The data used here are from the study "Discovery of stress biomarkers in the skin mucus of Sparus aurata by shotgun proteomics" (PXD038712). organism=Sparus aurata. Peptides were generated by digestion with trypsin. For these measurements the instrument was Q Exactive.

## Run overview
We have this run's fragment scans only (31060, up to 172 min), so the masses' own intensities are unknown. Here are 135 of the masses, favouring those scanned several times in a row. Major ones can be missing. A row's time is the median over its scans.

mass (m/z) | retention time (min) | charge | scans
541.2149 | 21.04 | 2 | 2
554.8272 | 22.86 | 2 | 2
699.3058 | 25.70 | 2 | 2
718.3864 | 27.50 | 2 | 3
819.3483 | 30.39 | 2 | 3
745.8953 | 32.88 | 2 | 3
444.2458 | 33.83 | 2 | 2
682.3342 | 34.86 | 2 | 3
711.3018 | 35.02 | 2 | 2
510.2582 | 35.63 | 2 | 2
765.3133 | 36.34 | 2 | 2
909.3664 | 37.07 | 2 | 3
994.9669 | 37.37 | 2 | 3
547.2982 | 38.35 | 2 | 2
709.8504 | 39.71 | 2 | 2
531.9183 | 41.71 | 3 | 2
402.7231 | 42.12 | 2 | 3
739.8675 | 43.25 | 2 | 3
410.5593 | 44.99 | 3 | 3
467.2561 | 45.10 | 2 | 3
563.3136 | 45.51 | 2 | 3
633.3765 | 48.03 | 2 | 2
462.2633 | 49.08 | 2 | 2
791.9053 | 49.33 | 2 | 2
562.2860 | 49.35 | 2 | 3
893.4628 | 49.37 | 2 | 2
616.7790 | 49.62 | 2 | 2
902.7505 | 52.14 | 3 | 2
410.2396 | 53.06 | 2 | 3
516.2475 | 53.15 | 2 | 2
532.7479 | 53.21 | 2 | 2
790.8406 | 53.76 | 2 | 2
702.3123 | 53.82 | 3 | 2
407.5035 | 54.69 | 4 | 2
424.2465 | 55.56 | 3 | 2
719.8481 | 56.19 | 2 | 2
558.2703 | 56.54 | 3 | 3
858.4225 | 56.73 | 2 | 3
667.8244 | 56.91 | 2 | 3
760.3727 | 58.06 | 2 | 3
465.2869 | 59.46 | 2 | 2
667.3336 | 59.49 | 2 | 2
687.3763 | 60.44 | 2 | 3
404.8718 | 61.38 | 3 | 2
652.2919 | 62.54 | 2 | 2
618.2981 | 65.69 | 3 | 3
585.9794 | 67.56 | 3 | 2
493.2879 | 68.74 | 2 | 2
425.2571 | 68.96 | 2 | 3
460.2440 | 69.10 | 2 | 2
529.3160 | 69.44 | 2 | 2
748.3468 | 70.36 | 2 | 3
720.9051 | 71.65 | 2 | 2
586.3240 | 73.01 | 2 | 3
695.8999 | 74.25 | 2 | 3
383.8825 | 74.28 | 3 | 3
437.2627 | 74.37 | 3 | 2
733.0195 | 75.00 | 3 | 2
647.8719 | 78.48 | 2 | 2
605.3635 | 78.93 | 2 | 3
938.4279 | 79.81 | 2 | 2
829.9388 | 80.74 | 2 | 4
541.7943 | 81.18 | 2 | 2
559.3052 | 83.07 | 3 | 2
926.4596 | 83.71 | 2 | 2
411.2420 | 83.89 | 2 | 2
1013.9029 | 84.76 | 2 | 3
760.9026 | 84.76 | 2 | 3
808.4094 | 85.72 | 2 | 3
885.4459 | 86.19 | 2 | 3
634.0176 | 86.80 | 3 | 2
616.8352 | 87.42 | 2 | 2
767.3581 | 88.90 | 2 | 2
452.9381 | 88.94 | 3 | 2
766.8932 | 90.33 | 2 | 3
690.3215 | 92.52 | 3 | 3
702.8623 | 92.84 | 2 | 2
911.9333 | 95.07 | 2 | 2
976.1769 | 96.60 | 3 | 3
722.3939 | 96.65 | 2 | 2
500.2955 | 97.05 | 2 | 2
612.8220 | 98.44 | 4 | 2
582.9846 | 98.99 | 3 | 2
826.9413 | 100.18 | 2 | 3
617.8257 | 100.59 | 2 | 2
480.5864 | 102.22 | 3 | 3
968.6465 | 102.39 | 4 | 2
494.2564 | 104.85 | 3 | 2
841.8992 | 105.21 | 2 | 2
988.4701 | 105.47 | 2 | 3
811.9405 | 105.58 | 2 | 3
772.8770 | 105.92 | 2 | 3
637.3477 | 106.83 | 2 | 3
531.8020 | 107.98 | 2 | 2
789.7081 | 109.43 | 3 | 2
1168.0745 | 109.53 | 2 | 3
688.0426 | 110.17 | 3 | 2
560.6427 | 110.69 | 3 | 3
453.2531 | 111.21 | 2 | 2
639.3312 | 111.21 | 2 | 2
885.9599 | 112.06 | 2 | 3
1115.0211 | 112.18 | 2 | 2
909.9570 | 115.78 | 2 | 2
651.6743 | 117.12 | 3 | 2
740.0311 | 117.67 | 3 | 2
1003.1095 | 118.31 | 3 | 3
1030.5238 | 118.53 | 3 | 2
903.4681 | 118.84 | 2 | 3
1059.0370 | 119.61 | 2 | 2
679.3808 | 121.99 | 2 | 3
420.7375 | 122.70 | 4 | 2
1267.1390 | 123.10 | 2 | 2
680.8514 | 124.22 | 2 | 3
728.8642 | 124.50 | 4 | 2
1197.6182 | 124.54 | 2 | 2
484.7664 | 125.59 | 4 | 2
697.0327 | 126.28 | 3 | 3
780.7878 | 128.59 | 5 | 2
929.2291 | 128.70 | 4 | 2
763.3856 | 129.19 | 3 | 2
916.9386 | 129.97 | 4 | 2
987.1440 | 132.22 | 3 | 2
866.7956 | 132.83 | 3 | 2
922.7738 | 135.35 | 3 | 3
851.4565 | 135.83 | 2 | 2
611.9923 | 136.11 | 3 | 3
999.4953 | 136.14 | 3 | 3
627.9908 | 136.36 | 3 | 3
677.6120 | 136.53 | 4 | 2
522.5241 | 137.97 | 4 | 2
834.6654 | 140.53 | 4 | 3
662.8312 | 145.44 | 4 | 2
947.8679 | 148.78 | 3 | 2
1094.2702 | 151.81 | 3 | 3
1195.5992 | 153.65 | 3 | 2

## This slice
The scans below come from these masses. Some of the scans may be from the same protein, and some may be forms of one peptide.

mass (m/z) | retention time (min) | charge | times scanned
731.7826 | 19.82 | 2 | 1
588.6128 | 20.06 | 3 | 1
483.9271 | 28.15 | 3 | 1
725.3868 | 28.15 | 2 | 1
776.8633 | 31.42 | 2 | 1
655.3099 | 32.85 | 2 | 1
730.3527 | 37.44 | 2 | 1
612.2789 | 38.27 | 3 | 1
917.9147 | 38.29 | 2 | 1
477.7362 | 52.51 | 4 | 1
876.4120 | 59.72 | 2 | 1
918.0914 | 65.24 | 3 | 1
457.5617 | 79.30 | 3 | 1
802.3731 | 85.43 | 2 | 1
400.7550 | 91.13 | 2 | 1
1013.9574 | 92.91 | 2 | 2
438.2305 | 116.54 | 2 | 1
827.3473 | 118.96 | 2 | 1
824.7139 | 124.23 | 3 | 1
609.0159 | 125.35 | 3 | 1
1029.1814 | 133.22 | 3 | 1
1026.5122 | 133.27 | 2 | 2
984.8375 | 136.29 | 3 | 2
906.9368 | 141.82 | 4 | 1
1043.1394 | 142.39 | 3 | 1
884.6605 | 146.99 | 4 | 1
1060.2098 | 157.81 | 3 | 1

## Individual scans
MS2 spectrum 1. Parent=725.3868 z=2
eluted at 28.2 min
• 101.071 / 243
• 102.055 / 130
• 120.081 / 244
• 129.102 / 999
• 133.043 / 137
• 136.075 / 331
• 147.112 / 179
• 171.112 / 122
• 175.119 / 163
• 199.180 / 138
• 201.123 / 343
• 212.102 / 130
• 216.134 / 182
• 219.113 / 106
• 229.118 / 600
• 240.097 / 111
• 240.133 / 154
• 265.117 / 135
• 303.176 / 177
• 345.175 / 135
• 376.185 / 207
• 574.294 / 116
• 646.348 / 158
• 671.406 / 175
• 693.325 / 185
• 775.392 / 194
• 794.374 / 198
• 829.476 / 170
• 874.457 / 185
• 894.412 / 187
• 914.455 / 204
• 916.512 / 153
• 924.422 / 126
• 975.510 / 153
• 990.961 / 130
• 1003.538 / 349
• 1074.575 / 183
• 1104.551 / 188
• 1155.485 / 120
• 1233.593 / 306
Identified fragments:
y1 +K	147.112
y6	671.406
y8 +GT	829.476
y9 +S	916.512
y10 +S	1003.538
y11 +A	1074.575
b2 +VE	229.118
b3 +F	376.185
y1-H2O	129.102
a2	201.123
imm E	102.055
imm F	120.081
Suggested sequence: VEFASSGTPAKVEK
Estimated probability: 90%
From: Uncharacterized protein (A0A671YKG0)

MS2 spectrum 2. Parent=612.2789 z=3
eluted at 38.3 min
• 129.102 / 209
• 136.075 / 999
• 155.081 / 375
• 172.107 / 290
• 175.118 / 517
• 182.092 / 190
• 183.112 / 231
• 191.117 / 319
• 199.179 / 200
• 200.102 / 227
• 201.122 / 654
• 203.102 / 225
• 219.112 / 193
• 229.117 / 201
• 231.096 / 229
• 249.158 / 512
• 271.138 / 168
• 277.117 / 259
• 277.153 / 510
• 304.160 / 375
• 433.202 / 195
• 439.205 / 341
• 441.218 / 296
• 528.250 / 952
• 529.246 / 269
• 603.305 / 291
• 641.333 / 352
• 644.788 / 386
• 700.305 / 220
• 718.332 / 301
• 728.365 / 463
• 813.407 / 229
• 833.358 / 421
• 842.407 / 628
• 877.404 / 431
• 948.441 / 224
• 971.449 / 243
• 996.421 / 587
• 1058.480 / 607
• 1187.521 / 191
Identified fragments:
y1 +R	175.118
y2 +E	304.160
y3 +H	441.218
y4 +S	528.250
y5 +L	641.333
y6 +S	728.365
y7 +N	842.407
y8 +E	971.449
y9 +S	1058.480
y10 +E	1187.521
y11²⁺ +T	644.788
b2 +QA	200.102
b3 +A	271.138
y12-H2O²⁺	700.305
b2-H2O	182.092
a2	172.107
SL-H2O internal	183.112
AF-CO internal	191.117
SL internal	201.122
ET-CO internal	203.102
AF internal	219.112
ET internal	231.096
FE internal	277.117
Suggested sequence: QAAFETESENSLSHER
Estimated probability: 99%
From: Engulfment and cell motility 3 (ELMO3, A0A671UVL0)
Further peaks fit a co-eluting peptide: EVYDDAVEER [z=2] - b2 229.117, y3 433.202, y5 603.305, y6 718.332, y7 833.358, y8 996.421

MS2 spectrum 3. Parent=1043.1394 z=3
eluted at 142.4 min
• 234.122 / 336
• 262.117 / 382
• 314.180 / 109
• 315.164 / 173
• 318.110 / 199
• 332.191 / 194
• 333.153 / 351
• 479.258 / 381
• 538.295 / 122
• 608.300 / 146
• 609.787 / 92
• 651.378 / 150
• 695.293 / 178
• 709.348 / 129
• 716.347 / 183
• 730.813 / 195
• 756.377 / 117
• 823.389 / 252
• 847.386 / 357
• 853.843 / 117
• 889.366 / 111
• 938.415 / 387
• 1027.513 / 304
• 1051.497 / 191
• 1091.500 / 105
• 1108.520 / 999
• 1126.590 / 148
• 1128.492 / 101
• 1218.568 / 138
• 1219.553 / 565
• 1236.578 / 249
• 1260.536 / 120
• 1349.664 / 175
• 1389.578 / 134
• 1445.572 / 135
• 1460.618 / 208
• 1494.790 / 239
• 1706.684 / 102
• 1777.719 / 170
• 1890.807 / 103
Identified fragments: no assignments
Suggested sequence: none found

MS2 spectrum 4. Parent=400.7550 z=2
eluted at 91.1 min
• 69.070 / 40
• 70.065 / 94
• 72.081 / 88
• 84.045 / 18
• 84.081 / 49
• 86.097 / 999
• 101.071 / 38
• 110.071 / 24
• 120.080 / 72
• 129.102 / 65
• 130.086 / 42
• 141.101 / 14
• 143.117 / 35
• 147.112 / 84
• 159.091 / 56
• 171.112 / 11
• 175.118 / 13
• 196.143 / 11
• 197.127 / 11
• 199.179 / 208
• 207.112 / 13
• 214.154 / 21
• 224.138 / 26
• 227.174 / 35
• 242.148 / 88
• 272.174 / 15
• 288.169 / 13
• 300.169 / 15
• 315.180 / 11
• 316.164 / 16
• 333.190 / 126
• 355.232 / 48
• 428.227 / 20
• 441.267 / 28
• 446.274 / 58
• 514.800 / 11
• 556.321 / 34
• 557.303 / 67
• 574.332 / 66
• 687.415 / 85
Identified fragments: no assignments
Suggested sequence: no reliable match

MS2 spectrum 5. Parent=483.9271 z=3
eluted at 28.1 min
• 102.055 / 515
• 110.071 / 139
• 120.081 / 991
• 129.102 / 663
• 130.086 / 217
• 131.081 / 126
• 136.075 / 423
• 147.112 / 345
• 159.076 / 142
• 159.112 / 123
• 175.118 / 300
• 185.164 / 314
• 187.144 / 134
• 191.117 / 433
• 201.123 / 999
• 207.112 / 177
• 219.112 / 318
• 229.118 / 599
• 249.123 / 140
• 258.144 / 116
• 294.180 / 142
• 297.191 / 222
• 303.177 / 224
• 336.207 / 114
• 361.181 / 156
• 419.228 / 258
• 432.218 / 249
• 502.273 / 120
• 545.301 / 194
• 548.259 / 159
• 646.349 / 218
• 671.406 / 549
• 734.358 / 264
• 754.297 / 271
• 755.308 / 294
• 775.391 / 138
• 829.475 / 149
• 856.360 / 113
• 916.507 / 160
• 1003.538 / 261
The same neutral mass as scan 1, at another charge and at about the same time. Recurring here: scan 1's b2, y1, y6, y8, y9 and y10.
Identified fragments:
y1 +K	147.112
y6	671.406
y6²⁺	336.207
y8 +GT	829.475
y9 +S	916.507
y10 +S	1003.538
y10²⁺	502.273
b2 +VE	229.118
y1-H2O	129.102
y1-NH3	130.086
y2-H2O	258.144
a2	201.123
AS-CO internal	131.081
AS internal	159.076
FA-CO internal	191.117
FA internal	219.112
PAK internal	297.191
imm E	102.055
imm F	120.081
Suggested sequence: VEFASSGTPAKVEK
Estimated probability: 90%
From: Uncharacterized protein (A0A671YKG0)

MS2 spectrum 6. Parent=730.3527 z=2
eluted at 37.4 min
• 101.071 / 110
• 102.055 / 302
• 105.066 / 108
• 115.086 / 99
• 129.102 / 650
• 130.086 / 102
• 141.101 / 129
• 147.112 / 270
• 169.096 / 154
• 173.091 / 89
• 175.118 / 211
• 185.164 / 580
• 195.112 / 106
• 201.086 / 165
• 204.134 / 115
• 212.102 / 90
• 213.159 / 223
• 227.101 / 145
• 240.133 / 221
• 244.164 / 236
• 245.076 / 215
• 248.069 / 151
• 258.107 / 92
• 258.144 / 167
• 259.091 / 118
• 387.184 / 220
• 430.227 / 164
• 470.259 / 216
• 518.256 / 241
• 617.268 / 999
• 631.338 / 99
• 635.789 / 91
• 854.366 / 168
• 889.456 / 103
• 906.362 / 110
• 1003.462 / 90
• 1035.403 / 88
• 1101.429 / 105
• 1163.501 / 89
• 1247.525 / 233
Identified fragments:
y1 +K	147.112
y2 +G	204.134
y5 +GQE	518.256
y6 +L	631.338
y9 +DEQ	1003.462
y11 +DE	1247.525
b2 +LV	213.159
y1-H2O	129.102
y1-NH3	130.086
a2	185.164
imm Q	101.071
imm E	102.055
Suggested sequence: LVDEDEQLGQEGK
Estimated probability: 99%
From: Sp3a transcription factor (SP3, A0A671YHW2)

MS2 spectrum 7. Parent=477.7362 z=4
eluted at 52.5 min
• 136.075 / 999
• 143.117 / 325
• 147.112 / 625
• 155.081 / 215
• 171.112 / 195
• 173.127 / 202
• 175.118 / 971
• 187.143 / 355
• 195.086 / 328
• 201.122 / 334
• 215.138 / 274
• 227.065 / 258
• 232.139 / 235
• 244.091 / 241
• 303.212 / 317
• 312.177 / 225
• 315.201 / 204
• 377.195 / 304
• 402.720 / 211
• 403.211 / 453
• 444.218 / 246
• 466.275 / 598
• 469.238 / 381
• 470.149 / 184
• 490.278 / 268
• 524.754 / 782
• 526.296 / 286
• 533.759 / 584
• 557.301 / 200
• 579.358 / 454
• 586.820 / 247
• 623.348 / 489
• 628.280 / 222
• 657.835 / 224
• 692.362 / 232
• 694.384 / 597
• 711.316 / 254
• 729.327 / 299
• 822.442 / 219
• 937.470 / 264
Identified fragments:
y1 +R	175.118
y2 +K	303.212
y3 +Y	466.275
y4 +L	579.358
y5 +D	694.384
y6 +Q	822.442
y7 +D	937.470
y7²⁺	469.238
y8²⁺ +E	533.759
b6	628.280
b7 +T	729.327
y6-H2O²⁺	402.720
y6-NH3²⁺	403.211
y8-H2O²⁺	524.754
b7-H2O	711.316
TL-CO internal	187.143
GH internal	195.086
TL internal	215.138
DQ internal	244.091
imm Y	136.075
Suggested sequence: VGHGYNTLEDQDLYKR
Estimated probability: 99%
From: Adenosine deaminase (ADA, A0A671UZQ4)

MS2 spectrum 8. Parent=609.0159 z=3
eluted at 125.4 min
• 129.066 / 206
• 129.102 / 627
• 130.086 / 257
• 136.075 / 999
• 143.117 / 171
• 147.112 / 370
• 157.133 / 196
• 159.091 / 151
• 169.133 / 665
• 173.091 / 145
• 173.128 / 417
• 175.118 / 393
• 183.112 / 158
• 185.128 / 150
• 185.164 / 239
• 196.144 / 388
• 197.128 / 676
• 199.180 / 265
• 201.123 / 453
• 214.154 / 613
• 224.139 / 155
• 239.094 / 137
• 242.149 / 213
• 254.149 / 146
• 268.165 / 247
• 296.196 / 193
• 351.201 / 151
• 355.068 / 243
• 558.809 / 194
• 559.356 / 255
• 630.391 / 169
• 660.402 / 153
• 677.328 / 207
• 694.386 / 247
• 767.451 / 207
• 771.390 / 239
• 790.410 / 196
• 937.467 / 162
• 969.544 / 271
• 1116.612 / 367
Identified fragments:
y1 +R	175.118
y5	559.356
y6 +A	630.391
y7 +H	767.451
y9 +TT	969.544
y10 +F	1116.612
y10²⁺	558.809
y13²⁺ +ATV	694.386
b2 +QL	242.149
b2-H2O	224.139
a2	214.154
PVA internal	268.165
Suggested sequence: QLPVATVFTTHATLLGR
Estimated probability: 99%
From: Glycogen [starch] synthase (GYS1, A0A671VQQ0)

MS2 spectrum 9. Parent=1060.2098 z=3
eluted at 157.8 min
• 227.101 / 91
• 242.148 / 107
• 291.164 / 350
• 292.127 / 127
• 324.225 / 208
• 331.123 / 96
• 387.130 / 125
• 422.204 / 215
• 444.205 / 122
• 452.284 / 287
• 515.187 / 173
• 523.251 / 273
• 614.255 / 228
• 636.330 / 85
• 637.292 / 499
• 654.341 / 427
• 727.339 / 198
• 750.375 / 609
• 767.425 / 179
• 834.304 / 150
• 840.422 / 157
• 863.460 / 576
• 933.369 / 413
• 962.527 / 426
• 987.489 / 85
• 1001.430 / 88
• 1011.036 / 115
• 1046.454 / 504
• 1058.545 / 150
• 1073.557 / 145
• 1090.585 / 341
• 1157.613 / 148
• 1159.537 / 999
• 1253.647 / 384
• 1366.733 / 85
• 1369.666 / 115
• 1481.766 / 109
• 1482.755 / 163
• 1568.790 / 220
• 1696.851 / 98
Identified fragments:
y3 +SGK	291.164
y4 +M	422.204
y5 +T	523.251
y6 +N	637.292
y7 +L	750.375
y8 +I	863.460
y9 +V	962.527
y10 +Q	1090.585
y11 +Y	1253.647
y12 +L	1366.733
y13 +D	1481.766
y14 +S	1568.790
y15 +Q	1696.851
b7	834.304
b8 +V	933.369
b9 +L	1046.454
b10 +L	1159.537
b12 +PL	1369.666
b13 +L	1482.755
y10-NH3	1073.557
a3	292.127
PE internal	227.101
LQ internal	242.148
LLP internal	324.225
QSD internal	331.123
PEC[Carbamidomethyl] internal	387.130
LQSD internal	444.205
PLLQ internal	452.284
PEC[Carbamidomethyl]Q internal	515.187
PEC[Carbamidomethyl]QV internal	614.255
PLLQSD internal	654.341
PEC[Carbamidomethyl]QVL internal	727.339
Suggested sequence: FGDPEC[Carbamidomethyl]QVLLPLLQSDLYQVILNTMSGK
Estimated probability: 99%
From: Trifunctional purine biosynthetic protein adenosine-3 (GART, A0A671XRT1)

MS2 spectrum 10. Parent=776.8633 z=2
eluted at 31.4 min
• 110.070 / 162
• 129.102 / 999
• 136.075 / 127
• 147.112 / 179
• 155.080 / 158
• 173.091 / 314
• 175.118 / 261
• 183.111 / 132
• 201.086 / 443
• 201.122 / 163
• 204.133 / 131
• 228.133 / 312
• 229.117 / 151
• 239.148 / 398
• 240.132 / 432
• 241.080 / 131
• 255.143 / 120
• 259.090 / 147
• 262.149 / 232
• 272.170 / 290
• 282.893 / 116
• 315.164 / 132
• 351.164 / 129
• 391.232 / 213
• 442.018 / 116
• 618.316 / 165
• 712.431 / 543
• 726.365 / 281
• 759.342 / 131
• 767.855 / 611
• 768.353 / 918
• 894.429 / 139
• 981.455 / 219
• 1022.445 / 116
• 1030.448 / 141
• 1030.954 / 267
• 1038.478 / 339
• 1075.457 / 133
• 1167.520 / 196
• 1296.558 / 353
Identified fragments:
y1 +R	175.118
y2 +S	262.149
y5 +NIE	618.316
y7 +FE	894.429
y8 +S	981.455
y9 +G	1038.478
y10 +E	1167.520
y11 +E	1296.558
b2-H2O	239.148
b2-NH3	240.132
p-H2O²⁺	767.855
p-NH3²⁺	768.353
NI internal	228.133
EE-H2O internal	241.080
EE internal	259.090
Suggested sequence: QKEEGSFENIESR
Estimated probability: 99%
From: Uncharacterized protein (A0A671YKG0)

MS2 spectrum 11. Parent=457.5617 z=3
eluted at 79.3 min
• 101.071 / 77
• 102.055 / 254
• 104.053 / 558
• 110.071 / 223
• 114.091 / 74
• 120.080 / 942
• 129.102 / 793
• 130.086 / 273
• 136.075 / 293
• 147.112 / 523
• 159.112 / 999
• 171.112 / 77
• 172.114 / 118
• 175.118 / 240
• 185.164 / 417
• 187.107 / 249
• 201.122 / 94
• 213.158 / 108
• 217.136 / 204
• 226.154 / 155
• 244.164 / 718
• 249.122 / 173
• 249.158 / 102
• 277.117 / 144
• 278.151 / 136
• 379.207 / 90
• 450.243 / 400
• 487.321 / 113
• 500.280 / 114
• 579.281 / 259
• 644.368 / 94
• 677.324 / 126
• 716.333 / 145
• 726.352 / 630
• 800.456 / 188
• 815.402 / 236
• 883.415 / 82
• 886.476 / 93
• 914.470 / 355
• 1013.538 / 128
Identified fragments:
y1 +K	147.112
y2 +M	278.151
y7	883.415
y1-H2O	129.102
y1-NH3	130.086
a2	217.136
imm E	102.055
imm M	104.053
imm F	120.080
Suggested sequence: MLDKEDFTIMK
Estimated probability: 90%
From: Glycogen [starch] synthase (GYS1, A0A671VQQ0)

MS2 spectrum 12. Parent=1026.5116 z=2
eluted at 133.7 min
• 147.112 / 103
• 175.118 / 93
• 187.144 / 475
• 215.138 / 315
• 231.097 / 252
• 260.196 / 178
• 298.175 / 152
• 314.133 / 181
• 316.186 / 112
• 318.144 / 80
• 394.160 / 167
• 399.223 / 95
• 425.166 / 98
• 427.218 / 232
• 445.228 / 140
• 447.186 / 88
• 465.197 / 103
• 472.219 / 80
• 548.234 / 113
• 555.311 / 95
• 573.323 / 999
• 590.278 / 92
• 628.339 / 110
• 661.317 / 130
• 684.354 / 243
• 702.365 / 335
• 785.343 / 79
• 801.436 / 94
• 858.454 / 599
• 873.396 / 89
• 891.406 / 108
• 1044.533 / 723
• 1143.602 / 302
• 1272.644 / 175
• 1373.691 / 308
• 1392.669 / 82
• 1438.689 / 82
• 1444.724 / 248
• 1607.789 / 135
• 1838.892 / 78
Identified fragments:
y1 +K	147.112
y2 +L	260.196
y5 +PTD	573.323
y6 +E	702.365
y7 +V	801.436
y8 +G	858.454
y9 +W	1044.533
y10 +V	1143.602
y11 +E	1272.644
y12 +T	1373.691
y13 +A	1444.724
y14 +Y	1607.789
b2 +TI	215.138
b3 +T	316.186
b4 +E	445.228
y5-H2O	555.311
y6-H2O	684.354
b3-H2O	298.175
b4-H2O	427.218
b5-H2O	590.278
b6-H2O	661.317
b8-H2O	891.406
a2	187.144
TE internal	231.097
PTD internal	314.133
TEY internal	394.160
TEYA internal	465.197
EVWG internal	472.219
Suggested sequence: TITEYATEVWGVEPTDLK
Estimated probability: 99%
From: Alpha-1,4 glucan phosphorylase (PYGL, A0A671WEA0)

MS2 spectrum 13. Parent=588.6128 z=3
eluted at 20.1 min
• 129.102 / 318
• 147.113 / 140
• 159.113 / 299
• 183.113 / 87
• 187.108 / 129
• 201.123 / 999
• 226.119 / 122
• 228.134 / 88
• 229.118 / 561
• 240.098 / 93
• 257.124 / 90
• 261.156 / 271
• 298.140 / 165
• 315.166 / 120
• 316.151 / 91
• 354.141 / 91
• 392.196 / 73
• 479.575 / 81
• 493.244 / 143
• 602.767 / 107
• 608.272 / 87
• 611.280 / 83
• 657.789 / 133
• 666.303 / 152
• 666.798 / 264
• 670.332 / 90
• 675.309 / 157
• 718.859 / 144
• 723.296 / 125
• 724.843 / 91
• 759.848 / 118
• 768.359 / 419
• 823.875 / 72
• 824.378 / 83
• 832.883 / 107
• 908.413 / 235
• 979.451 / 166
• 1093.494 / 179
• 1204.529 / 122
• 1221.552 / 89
Identified fragments:
y1 +K	147.113
y2 +N	261.156
y3 +M	392.196
y4 +T	493.244
y5 +D	608.272
y6 +D	723.296
y8 +GK	908.413
y9 +A	979.451
y10 +N	1093.494
y11 +Q	1221.552
y11²⁺	611.280
y12²⁺ +Q	675.309
y13²⁺ +V	724.843
y14²⁺ +S	768.359
y15²⁺ +E	832.883
b2 +VE	229.118
b3 +S	316.151
y1-H2O	129.102
y11-NH3	1204.529
y11-NH3²⁺	602.767
y12-H2O²⁺	666.303
y12-NH3²⁺	666.798
y14-NH3²⁺	759.848
y15-H2O²⁺	823.875
b3-H2O	298.140
a2	201.123
SV-CO internal	159.113
SV internal	187.108
VQ internal	228.134
QQ internal	257.124
SVQ internal	315.166
y15-H2O²⁺ iso1	824.378
Suggested sequence: VESVQQNAGKDDTMNK
Estimated probability: 99%
From: Uncharacterized protein (A0A671YKG0)

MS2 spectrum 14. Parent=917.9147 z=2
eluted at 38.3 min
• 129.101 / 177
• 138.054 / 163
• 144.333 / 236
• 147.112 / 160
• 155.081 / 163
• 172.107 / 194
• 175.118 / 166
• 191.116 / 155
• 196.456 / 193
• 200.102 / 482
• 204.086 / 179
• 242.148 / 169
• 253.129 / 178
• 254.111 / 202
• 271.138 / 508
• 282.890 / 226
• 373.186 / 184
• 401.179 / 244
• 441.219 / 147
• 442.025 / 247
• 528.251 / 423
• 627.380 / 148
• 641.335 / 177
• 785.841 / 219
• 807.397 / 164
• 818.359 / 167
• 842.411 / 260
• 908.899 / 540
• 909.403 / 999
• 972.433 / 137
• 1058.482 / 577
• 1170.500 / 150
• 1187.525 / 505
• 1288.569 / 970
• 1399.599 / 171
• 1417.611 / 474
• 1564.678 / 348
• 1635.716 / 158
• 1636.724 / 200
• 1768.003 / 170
Same neutral mass as scan 2, at another charge and at about the same time. Shared peaks include scan 2's b3, y1, y3, y4, y5, y7, y9 and y10.
Identified fragments:
y1 +R	175.118
y3 +HE	441.219
y4 +S	528.251
y5 +L	641.335
y7 +NS	842.411
y9 +SE	1058.482
y10 +E	1187.525
y11 +T	1288.569
y12 +E	1417.611
y13 +F	1564.678
y14 +A	1635.716
y14²⁺	818.359
b2 +QA	200.102
b3 +A	271.138
y10-NH3	1170.500
y12-H2O	1399.599
b3-H2O	253.129
b3-NH3	254.111
b4-NH3	401.179
a2	172.107
p-H2O²⁺	908.899
p-NH3²⁺	909.403
y14 iso1	1636.724
Suggested sequence: QAAFETESENSLSHER
Estimated probability: 99%
From: Engulfment and cell motility 3 (ELMO3, A0A671UVL0)

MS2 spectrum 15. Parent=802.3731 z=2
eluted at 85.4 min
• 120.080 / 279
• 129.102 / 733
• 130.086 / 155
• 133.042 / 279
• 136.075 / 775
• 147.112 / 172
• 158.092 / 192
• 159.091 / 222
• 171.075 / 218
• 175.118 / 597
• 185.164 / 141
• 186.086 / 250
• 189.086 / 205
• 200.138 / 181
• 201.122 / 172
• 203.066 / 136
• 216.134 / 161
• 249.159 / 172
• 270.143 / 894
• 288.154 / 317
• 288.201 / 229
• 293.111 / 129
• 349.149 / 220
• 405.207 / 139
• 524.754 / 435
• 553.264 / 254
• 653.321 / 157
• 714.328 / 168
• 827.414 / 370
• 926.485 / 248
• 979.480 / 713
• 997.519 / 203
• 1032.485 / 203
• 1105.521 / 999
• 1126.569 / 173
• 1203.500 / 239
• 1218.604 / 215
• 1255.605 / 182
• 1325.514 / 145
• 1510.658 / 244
Identified fragments:
y1 +R	175.118
y5	714.328
y6 +L	827.414
y7 +V	926.485
y8 +A	997.519
y9 +E	1126.569
y10 +E	1255.605
b2 +NA	186.086
b3 +Y	349.149
y6-H2O²⁺	405.207
a2	158.092
imm C(cam)	133.042
imm Y	136.075
Suggested sequence: NAYEEAVLC[Carbamidomethyl]EIHR
Estimated probability: 90%
From: Adenosine deaminase (ADA, A0A671UZQ4)

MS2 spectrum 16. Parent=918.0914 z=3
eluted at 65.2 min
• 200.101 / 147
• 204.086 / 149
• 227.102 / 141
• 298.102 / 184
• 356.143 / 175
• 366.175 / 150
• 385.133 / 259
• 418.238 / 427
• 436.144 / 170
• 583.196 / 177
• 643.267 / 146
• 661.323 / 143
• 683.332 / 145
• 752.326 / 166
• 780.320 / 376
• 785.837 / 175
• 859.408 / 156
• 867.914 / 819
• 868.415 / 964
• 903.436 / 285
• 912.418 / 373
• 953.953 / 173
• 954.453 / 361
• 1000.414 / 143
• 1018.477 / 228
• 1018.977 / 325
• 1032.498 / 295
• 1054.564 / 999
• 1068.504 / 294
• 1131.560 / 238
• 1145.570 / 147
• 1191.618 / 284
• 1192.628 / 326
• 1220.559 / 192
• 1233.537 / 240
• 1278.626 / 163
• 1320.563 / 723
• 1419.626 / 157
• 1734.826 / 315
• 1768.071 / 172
Identified fragments:
y4	418.238
y6 +QD	661.323
y9 +ENK	1032.498
y10 +V	1131.560
y11 +F	1278.626
y15	1734.826
y15²⁺	867.914
y16²⁺ +A	903.436
y17²⁺ +T	953.953
y18²⁺ +E	1018.477
b2 +QA	200.101
y15-NH3²⁺	859.408
b3-NH3	298.102
b4-NH3	385.133
b10-H2O	1000.414
p-NH3³⁺	912.418
PEE internal	356.143
y15²⁺ iso1	868.415
y17²⁺ iso1	954.453
y18²⁺ iso1	1018.977
Suggested sequence: QADSSEVETAPEETFVENKQDGVSR
Estimated probability: 90%
From: Beclin-1 (BECN2, A0A671XS68)

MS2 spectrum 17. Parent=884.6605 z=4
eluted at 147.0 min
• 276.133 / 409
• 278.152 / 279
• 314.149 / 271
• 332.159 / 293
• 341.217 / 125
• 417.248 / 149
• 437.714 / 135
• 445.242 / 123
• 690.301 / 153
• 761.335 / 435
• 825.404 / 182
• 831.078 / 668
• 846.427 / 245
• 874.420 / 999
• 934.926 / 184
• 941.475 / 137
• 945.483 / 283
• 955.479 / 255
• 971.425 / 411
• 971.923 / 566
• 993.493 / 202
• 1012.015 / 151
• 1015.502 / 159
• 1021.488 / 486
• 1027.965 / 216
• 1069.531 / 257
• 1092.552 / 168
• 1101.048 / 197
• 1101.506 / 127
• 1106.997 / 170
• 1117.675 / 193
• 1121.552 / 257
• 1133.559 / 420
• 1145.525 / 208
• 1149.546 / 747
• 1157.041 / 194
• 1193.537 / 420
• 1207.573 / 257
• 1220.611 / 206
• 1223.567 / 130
Identified fragments: no assignments
Suggested sequence: no reliable match

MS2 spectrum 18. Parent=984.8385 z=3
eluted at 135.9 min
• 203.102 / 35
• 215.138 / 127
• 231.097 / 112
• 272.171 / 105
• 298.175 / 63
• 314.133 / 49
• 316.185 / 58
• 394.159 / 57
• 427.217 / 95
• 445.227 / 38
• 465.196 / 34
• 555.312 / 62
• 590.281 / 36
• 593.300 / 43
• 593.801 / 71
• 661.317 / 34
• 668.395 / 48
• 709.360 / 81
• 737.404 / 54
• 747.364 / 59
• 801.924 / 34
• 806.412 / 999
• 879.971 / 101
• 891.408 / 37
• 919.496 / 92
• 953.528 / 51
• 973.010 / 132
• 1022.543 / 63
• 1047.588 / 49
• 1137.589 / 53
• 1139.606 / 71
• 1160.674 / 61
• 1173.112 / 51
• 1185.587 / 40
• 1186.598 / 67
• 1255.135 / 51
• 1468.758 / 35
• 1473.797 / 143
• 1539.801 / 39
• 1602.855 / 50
Against scan 12, the neutral mass is about 900.49 Da heavier. Shared peaks include scan 12's b2, b3 and b4. Shifted by that mass: scan 12's y1 to 1047.588 (y9 here), y2 to 1160.674 (y10 here), y5 to 1473.797 (y13 here), y6 to 1602.855 (y14 here).
Identified fragments:
y2 +PR	272.171
y6	709.360
y7 +P	806.412
y8 +I	919.496
y9 +K	1047.588
y10 +L	1160.674
y13 +PTD	1473.797
y13²⁺	737.404
y14 +E	1602.855
y14²⁺	801.924
y16²⁺ +GV	879.971
y17²⁺ +W	973.010
y18²⁺ +V	1022.543
y20²⁺ +TE	1137.589
y21²⁺ +A	1173.112
b2 +TI	215.138
b3 +T	316.185
b4 +E	445.227
b3-H2O	298.175
b4-H2O	427.217
b5-H2O	590.281
b6-H2O	661.317
b8-H2O	891.408
TE-CO internal	203.102
TE internal	231.097
PTD internal	314.133
TEY internal	394.159
TEYA internal	465.196
PTDLK internal	555.312
PTDLKI internal	668.395
Suggested sequence: TITEYATEVWGVEPTDLKIPPPNEPR
Estimated probability: 99%
From: Alpha-1,4 glucan phosphorylase (PYGL, A0A671WEA0)

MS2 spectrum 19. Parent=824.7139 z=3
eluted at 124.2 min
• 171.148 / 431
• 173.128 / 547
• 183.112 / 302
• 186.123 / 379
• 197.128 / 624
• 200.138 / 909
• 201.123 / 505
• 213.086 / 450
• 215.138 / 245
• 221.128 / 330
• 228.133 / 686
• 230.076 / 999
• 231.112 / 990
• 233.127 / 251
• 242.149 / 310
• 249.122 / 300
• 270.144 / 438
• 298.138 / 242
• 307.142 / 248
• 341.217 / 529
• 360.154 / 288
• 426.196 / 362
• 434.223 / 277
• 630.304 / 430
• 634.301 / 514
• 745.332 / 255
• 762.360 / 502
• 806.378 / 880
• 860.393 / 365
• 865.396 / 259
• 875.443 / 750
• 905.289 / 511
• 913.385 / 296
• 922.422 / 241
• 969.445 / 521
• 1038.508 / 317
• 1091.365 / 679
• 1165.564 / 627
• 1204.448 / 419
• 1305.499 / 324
Identified fragments:
y4	434.223
y6 +AE	634.301
y7 +Q	762.360
y8 +L	875.443
y9 +Y	1038.508
b2 +NL	228.133
b3 +L	341.217
y2-NH3	201.123
y7-NH3	745.332
a2	200.138
Suggested sequence: NLLQVADYC[Carbamidomethyl]ENNYLQAEDTAK
Estimated probability: 90%
From: Abl-interactor homeo-domain homologous domain-containing protein (A0A671VGZ4)

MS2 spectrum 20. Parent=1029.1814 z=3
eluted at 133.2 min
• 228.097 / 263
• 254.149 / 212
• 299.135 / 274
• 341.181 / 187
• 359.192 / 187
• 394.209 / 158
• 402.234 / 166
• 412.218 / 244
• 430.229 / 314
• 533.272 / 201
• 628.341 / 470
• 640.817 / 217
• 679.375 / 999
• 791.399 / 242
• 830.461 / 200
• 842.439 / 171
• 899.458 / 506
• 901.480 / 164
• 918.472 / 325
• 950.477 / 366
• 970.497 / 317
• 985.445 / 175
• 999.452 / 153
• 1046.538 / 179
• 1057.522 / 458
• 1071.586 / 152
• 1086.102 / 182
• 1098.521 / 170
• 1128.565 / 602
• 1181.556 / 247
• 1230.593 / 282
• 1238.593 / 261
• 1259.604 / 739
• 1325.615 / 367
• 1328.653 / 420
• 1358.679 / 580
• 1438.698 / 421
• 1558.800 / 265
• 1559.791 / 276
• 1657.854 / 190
Identified fragments:
y6	679.375
y7 +Y	842.439
y8 +G	899.458
y9 +A	970.497
y10 +S	1057.522
y11 +A	1128.565
y12 +M	1259.604
y13 +V	1358.679
y15 +TV	1558.800
y16 +V	1657.854
y23²⁺	1230.593
y25²⁺ +PV	1328.653
b4	359.192
b5 +A	430.229
b3-H2O	254.149
b4-H2O	341.181
b5-H2O	412.218
a5	402.234
PGSYK internal	533.272
y15 iso1	1559.791
Suggested sequence: LASSAPVWQQDSSAVTVVMASAGYPGSYKK
Estimated probability: 90%
From: Trifunctional purine biosynthetic protein adenosine-3 (GART, A0A671XRT1)

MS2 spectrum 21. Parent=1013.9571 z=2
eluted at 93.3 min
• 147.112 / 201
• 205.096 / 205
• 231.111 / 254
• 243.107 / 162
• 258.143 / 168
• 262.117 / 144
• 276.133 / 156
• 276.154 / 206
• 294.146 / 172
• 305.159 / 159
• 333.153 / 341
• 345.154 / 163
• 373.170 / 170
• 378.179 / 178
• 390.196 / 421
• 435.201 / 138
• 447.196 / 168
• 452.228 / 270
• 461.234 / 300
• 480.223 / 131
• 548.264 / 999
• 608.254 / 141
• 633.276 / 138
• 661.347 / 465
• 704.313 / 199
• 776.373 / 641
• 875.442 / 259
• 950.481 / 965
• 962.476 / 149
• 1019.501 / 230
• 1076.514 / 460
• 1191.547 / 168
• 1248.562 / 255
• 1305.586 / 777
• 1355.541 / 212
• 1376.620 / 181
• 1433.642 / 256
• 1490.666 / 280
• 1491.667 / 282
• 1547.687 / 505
Identified fragments:
y1 +K	147.112
y14	1547.687
b2 +NF	262.117
b3 +A	333.153
b4 +F	480.223
a3	305.159
a4	452.228
Suggested sequence: NFAFVHMSNSDEAMDAIK
Estimated probability: 60%
Close rivals: other (40%)
From: RNA binding motif protein 4.3 (LOC115589474, A0A671XU97), if the peptide is right

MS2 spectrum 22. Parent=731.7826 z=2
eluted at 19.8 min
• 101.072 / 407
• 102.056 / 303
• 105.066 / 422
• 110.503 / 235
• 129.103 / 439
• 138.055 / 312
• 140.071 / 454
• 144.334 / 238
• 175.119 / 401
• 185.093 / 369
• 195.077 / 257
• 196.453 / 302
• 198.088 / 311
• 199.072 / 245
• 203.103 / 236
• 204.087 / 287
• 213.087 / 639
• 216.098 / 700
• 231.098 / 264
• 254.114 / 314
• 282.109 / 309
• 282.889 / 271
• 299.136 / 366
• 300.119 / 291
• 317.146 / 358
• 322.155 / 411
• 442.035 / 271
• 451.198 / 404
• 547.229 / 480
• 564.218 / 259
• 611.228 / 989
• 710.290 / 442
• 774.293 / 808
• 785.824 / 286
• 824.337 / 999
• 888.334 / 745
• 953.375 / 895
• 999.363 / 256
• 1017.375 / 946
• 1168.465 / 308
Identified fragments:
y1 +R	175.119
y2 +M[Oxidation]	322.155
y3 +E	451.198
y4 +C[Carbamidomethyl]	611.228
y5 +Y	774.293
y6 +N	888.334
y7 +E	1017.375
b2 +ET	231.098
y4-CH4SO	547.229
y5-CH4SO	710.290
y6-CH4SO	824.337
y7-CH4SO	953.375
y7-H2O	999.363
y8-H2O²⁺	564.218
y9-CH4SO	1168.465
b2-H2O	213.087
b3-H2O	300.119
a1	102.056
a2	203.103
SQ-H2O internal	198.088
SQ internal	216.098
TSQ-H2O internal	299.136
TSQ internal	317.146
imm Q	101.072
Suggested sequence: ETSQENYC[Carbamidomethyl]EM[Oxidation]R
Estimated probability: 99%
From: Ubiquitin C-terminal hydrolase L3 (LMO7, A0A671UZP1)

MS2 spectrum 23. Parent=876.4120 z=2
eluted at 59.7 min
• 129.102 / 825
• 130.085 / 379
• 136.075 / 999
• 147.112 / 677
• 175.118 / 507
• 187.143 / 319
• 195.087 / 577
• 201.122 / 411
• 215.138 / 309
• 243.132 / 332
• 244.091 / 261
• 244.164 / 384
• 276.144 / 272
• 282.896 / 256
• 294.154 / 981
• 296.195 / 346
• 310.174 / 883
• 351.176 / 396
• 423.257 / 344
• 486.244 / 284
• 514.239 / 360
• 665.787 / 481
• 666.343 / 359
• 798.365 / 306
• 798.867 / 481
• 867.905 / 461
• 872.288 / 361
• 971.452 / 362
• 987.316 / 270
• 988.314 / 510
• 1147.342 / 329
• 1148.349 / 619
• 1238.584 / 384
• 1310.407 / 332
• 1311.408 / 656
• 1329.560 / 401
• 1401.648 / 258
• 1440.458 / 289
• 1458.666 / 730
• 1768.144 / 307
Compared with scan 7, the neutral mass is about 156.11 Da lighter. Moved by the same mass: that scan's y2 to 147.112 (y1 here), y3 to 310.174 (y2 here), y4 to 423.257 (y3 here), y6 to 666.343 (y5 here).
Identified fragments:
y1 +K	147.112
y2 +Y	310.174
y3 +L	423.257
y5 +QD	666.343
y10	1238.584
y11 +Y	1401.648
y12 +G	1458.666
y13²⁺ +H	798.365
b3 +VGH	294.154
b4 +G	351.176
b5 +Y	514.239
b9	971.452
b12 +DQD	1329.560
y1-NH3	130.085
b3-H2O	276.144
a2	129.102
a5	486.244
p-NH3²⁺	867.905
TL-CO internal	187.143
GH internal	195.087
TL internal	215.138
LE internal	243.132
DQ internal	244.091
imm Y	136.075
y13²⁺ iso1	798.867
Suggested sequence: VGHGYNTLEDQDLYK
Estimated probability: 99%
From: Adenosine deaminase (ADA, A0A671UZQ4)

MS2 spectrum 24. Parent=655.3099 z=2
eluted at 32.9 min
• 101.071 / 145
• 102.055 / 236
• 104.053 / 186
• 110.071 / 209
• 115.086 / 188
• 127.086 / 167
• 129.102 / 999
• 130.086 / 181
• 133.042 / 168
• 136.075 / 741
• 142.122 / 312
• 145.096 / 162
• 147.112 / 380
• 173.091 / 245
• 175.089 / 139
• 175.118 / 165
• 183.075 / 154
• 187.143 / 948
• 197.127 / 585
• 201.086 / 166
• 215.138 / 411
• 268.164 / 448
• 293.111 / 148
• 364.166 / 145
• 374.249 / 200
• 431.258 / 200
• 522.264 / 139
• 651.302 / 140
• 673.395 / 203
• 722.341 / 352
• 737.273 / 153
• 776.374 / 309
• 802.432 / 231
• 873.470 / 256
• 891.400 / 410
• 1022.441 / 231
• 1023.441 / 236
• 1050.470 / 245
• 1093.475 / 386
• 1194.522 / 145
Identified fragments:
y1 +K	147.112
y3 +GC[Carbamidomethyl]	364.166
y6 +EED	737.273
y9 +SLI	1050.470
y1-H2O	129.102
y1-NH3	130.086
imm E	102.055
imm M	104.053
imm C(cam)	133.042
Suggested sequence: KMSLIEEDGC[Carbamidomethyl]K
Estimated probability: 90%
From: Alpha-1,4 glucan phosphorylase (PYGL, A0A671WEA0)

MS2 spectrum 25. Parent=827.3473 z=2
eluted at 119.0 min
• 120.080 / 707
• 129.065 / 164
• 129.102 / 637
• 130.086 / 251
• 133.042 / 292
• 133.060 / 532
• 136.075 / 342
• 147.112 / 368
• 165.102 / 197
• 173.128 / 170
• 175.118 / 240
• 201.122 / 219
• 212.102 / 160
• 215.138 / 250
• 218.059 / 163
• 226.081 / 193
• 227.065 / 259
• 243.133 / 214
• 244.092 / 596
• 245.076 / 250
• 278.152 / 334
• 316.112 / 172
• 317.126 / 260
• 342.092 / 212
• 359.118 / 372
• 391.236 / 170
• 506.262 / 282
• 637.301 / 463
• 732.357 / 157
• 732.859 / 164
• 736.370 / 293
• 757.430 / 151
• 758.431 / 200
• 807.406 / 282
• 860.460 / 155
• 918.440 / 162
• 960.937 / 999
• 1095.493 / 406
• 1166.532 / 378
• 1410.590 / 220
Identified fragments:
y1 +K	147.112
y2 +M	278.152
y3 +I	391.236
y4 +D	506.262
y5 +M	637.301
y6 +V	736.370
y7 +A	807.406
y9 +C[Carbamidomethyl]Q	1095.493
y10 +A	1166.532
y12 +DE	1410.590
b2 +DQ	244.092
b3 +D	359.118
y1-H2O	129.102
y1-NH3	130.086
y8-NH3	918.440
b2-H2O	226.081
b2-NH3	227.065
b3-NH3	342.092
DE internal	245.076
DEA internal	316.112
imm C(cam)	133.042
Suggested sequence: DQDEAC[Carbamidomethyl]QAVMDIMK
Estimated probability: 99%
From: Trifunctional purine biosynthetic protein adenosine-3 (GART, A0A671XRT1)

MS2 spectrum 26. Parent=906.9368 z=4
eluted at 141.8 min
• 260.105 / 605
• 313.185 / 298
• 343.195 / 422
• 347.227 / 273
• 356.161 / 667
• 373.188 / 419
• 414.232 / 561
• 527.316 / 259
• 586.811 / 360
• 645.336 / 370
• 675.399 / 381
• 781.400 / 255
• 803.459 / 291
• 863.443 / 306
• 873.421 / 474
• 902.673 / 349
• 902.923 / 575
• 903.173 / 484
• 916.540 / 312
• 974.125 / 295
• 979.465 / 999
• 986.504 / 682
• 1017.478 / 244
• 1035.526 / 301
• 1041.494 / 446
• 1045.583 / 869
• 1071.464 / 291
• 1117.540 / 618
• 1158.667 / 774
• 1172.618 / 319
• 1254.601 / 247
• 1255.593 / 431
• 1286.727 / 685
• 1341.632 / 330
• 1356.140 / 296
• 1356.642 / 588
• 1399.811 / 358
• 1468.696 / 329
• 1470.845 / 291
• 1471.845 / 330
Identified fragments:
y5	645.336
y7 +NN	873.421
y8 +L	986.504
y9 +M	1117.540
y10 +H	1254.601
y11 +S	1341.632
y22²⁺	1356.140
y24²⁺ +PQ	1468.696
y24³⁺	979.465
y25³⁺ +N	1017.478
b2 +QM	260.105
b3 +I	373.188
b3-NH3	356.161
p-NH3⁴⁺	902.673
p-NH3⁴⁺ iso1	902.923
p-NH3⁴⁺ iso2	903.173
y22²⁺ iso1	1356.642
Suggested sequence: QMIMANPQMQQLMERNPEISHMLNNPELMR
Estimated probability: 90%
From: Ubiquilin-4 (UBQLN4, A0A671V679)

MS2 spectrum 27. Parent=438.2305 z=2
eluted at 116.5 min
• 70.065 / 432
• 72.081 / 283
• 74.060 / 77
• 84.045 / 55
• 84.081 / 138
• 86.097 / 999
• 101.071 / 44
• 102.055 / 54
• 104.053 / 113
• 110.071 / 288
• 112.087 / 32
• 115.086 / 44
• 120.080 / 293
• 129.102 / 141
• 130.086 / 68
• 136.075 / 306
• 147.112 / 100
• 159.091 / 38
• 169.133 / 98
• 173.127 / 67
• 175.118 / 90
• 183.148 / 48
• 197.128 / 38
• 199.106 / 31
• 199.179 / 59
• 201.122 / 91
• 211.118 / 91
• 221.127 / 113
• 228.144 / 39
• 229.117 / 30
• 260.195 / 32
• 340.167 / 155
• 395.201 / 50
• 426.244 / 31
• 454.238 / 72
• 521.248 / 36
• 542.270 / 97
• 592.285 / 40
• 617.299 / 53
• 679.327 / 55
Identified fragments:
y1 +R	175.118
y3 +YG	395.201
y4 +F	542.270
y5 +H	679.327
y5²⁺	340.167
b2 +PV	197.128
a2	169.133
imm P	70.065
imm V	72.081
imm H	110.071
imm R-NH3	112.087
imm F	120.080
imm Y	136.075
Suggested sequence: PVHFYGR
Estimated probability: 50%
Close rivals: other (50%)
From: Alpha-1,4 glucan phosphorylase (PYGL, A0A671WEA0), if the peptide is right

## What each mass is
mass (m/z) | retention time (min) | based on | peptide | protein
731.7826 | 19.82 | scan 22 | ETSQENYC[Carbamidomethyl]EM[Oxidation]R | LMO7
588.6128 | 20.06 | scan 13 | VESVQQNAGKDDTMNK | Uncharacterized protein (A0A671YKG0)
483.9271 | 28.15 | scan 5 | VEFASSGTPAKVEK | Uncharacterized protein (A0A671YKG0)
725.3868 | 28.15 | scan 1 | VEFASSGTPAKVEK | Uncharacterized protein (A0A671YKG0)
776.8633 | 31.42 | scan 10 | QKEEGSFENIESR | Uncharacterized protein (A0A671YKG0)
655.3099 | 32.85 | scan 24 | KMSLIEEDGC[Carbamidomethyl]K | PYGL
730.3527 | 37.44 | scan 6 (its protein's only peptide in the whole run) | LVDEDEQLGQEGK | SP3 (rests on one peptide)
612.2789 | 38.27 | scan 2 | QAAFETESENSLSHER | ELMO3
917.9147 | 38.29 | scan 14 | QAAFETESENSLSHER | ELMO3
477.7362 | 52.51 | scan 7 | VGHGYNTLEDQDLYKR | ADA
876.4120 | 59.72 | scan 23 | VGHGYNTLEDQDLYK | ADA
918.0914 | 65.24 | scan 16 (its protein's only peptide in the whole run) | QADSSEVETAPEETFVENKQDGVSR | BECN2 (rests on one peptide)
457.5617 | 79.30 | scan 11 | MLDKEDFTIMK | GYS1
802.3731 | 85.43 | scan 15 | NAYEEAVLC[Carbamidomethyl]EIHR | ADA
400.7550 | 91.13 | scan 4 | no label | -
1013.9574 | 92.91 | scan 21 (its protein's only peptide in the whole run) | NFAFVHMSNSDEAMDAIK (uncertain) | RNA binding motif protein 4.3 (A0A671XU97), if the peptide is right (rests on one peptide)
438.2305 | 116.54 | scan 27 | PVHFYGR (uncertain) | PYGL, if the peptide is right
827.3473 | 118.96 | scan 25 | DQDEAC[Carbamidomethyl]QAVMDIMK | GART
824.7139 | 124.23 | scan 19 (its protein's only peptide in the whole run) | NLLQVADYC[Carbamidomethyl]ENNYLQAEDTAK | Abl-interactor homeo-domain homologous domain-containing protein (A0A671VGZ4) (rests on one peptide)
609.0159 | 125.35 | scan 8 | QLPVATVFTTHATLLGR | GYS1
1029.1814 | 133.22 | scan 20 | LASSAPVWQQDSSAVTVVMASAGYPGSYKK | GART
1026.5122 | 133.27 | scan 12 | TITEYATEVWGVEPTDLK | PYGL
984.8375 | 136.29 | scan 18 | TITEYATEVWGVEPTDLKIPPPNEPR | PYGL
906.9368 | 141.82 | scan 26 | QMIMANPQMQQLMERNPEISHMLNNPELMR | UBQLN4
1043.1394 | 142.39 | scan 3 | no label | -
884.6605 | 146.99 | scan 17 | no label | -
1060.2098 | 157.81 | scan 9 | FGDPEC[Carbamidomethyl]QVLLPLLQSDLYQVILNTMSGK | GART

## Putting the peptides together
- Scans 1, 5, 10 and 13: 3 peptides of Uncharacterized protein (A0A671YKG0). These scans cover residues 142-154, 592-605 and 693-708 of its 743 residues.
- Scans 7, 15 and 23: 3 peptides of Adenosine deaminase (ADA, A0A671UZQ4). These scans cover residues 271-283 and 308-323 of its 432 residues.
- Scans 8 and 11: 2 peptides of Glycogen [starch] synthase (GYS1, A0A671VQQ0). These scans cover residues 195-211 and 419-429 of its 722 residues.
- Scans 9, 20 and 25: 3 peptides of Trifunctional purine biosynthetic protein adenosine-3 (GART, A0A671XRT1). These scans cover residues 163-176 and 292-349 of its 1010 residues.
- Scans 12, 18 and 24: 3 peptides of Alpha-1,4 glucan phosphorylase (PYGL, A0A671WEA0). These scans cover residues 426-436 and 815-840 of its 853 residues. Scan 27 may belong here too.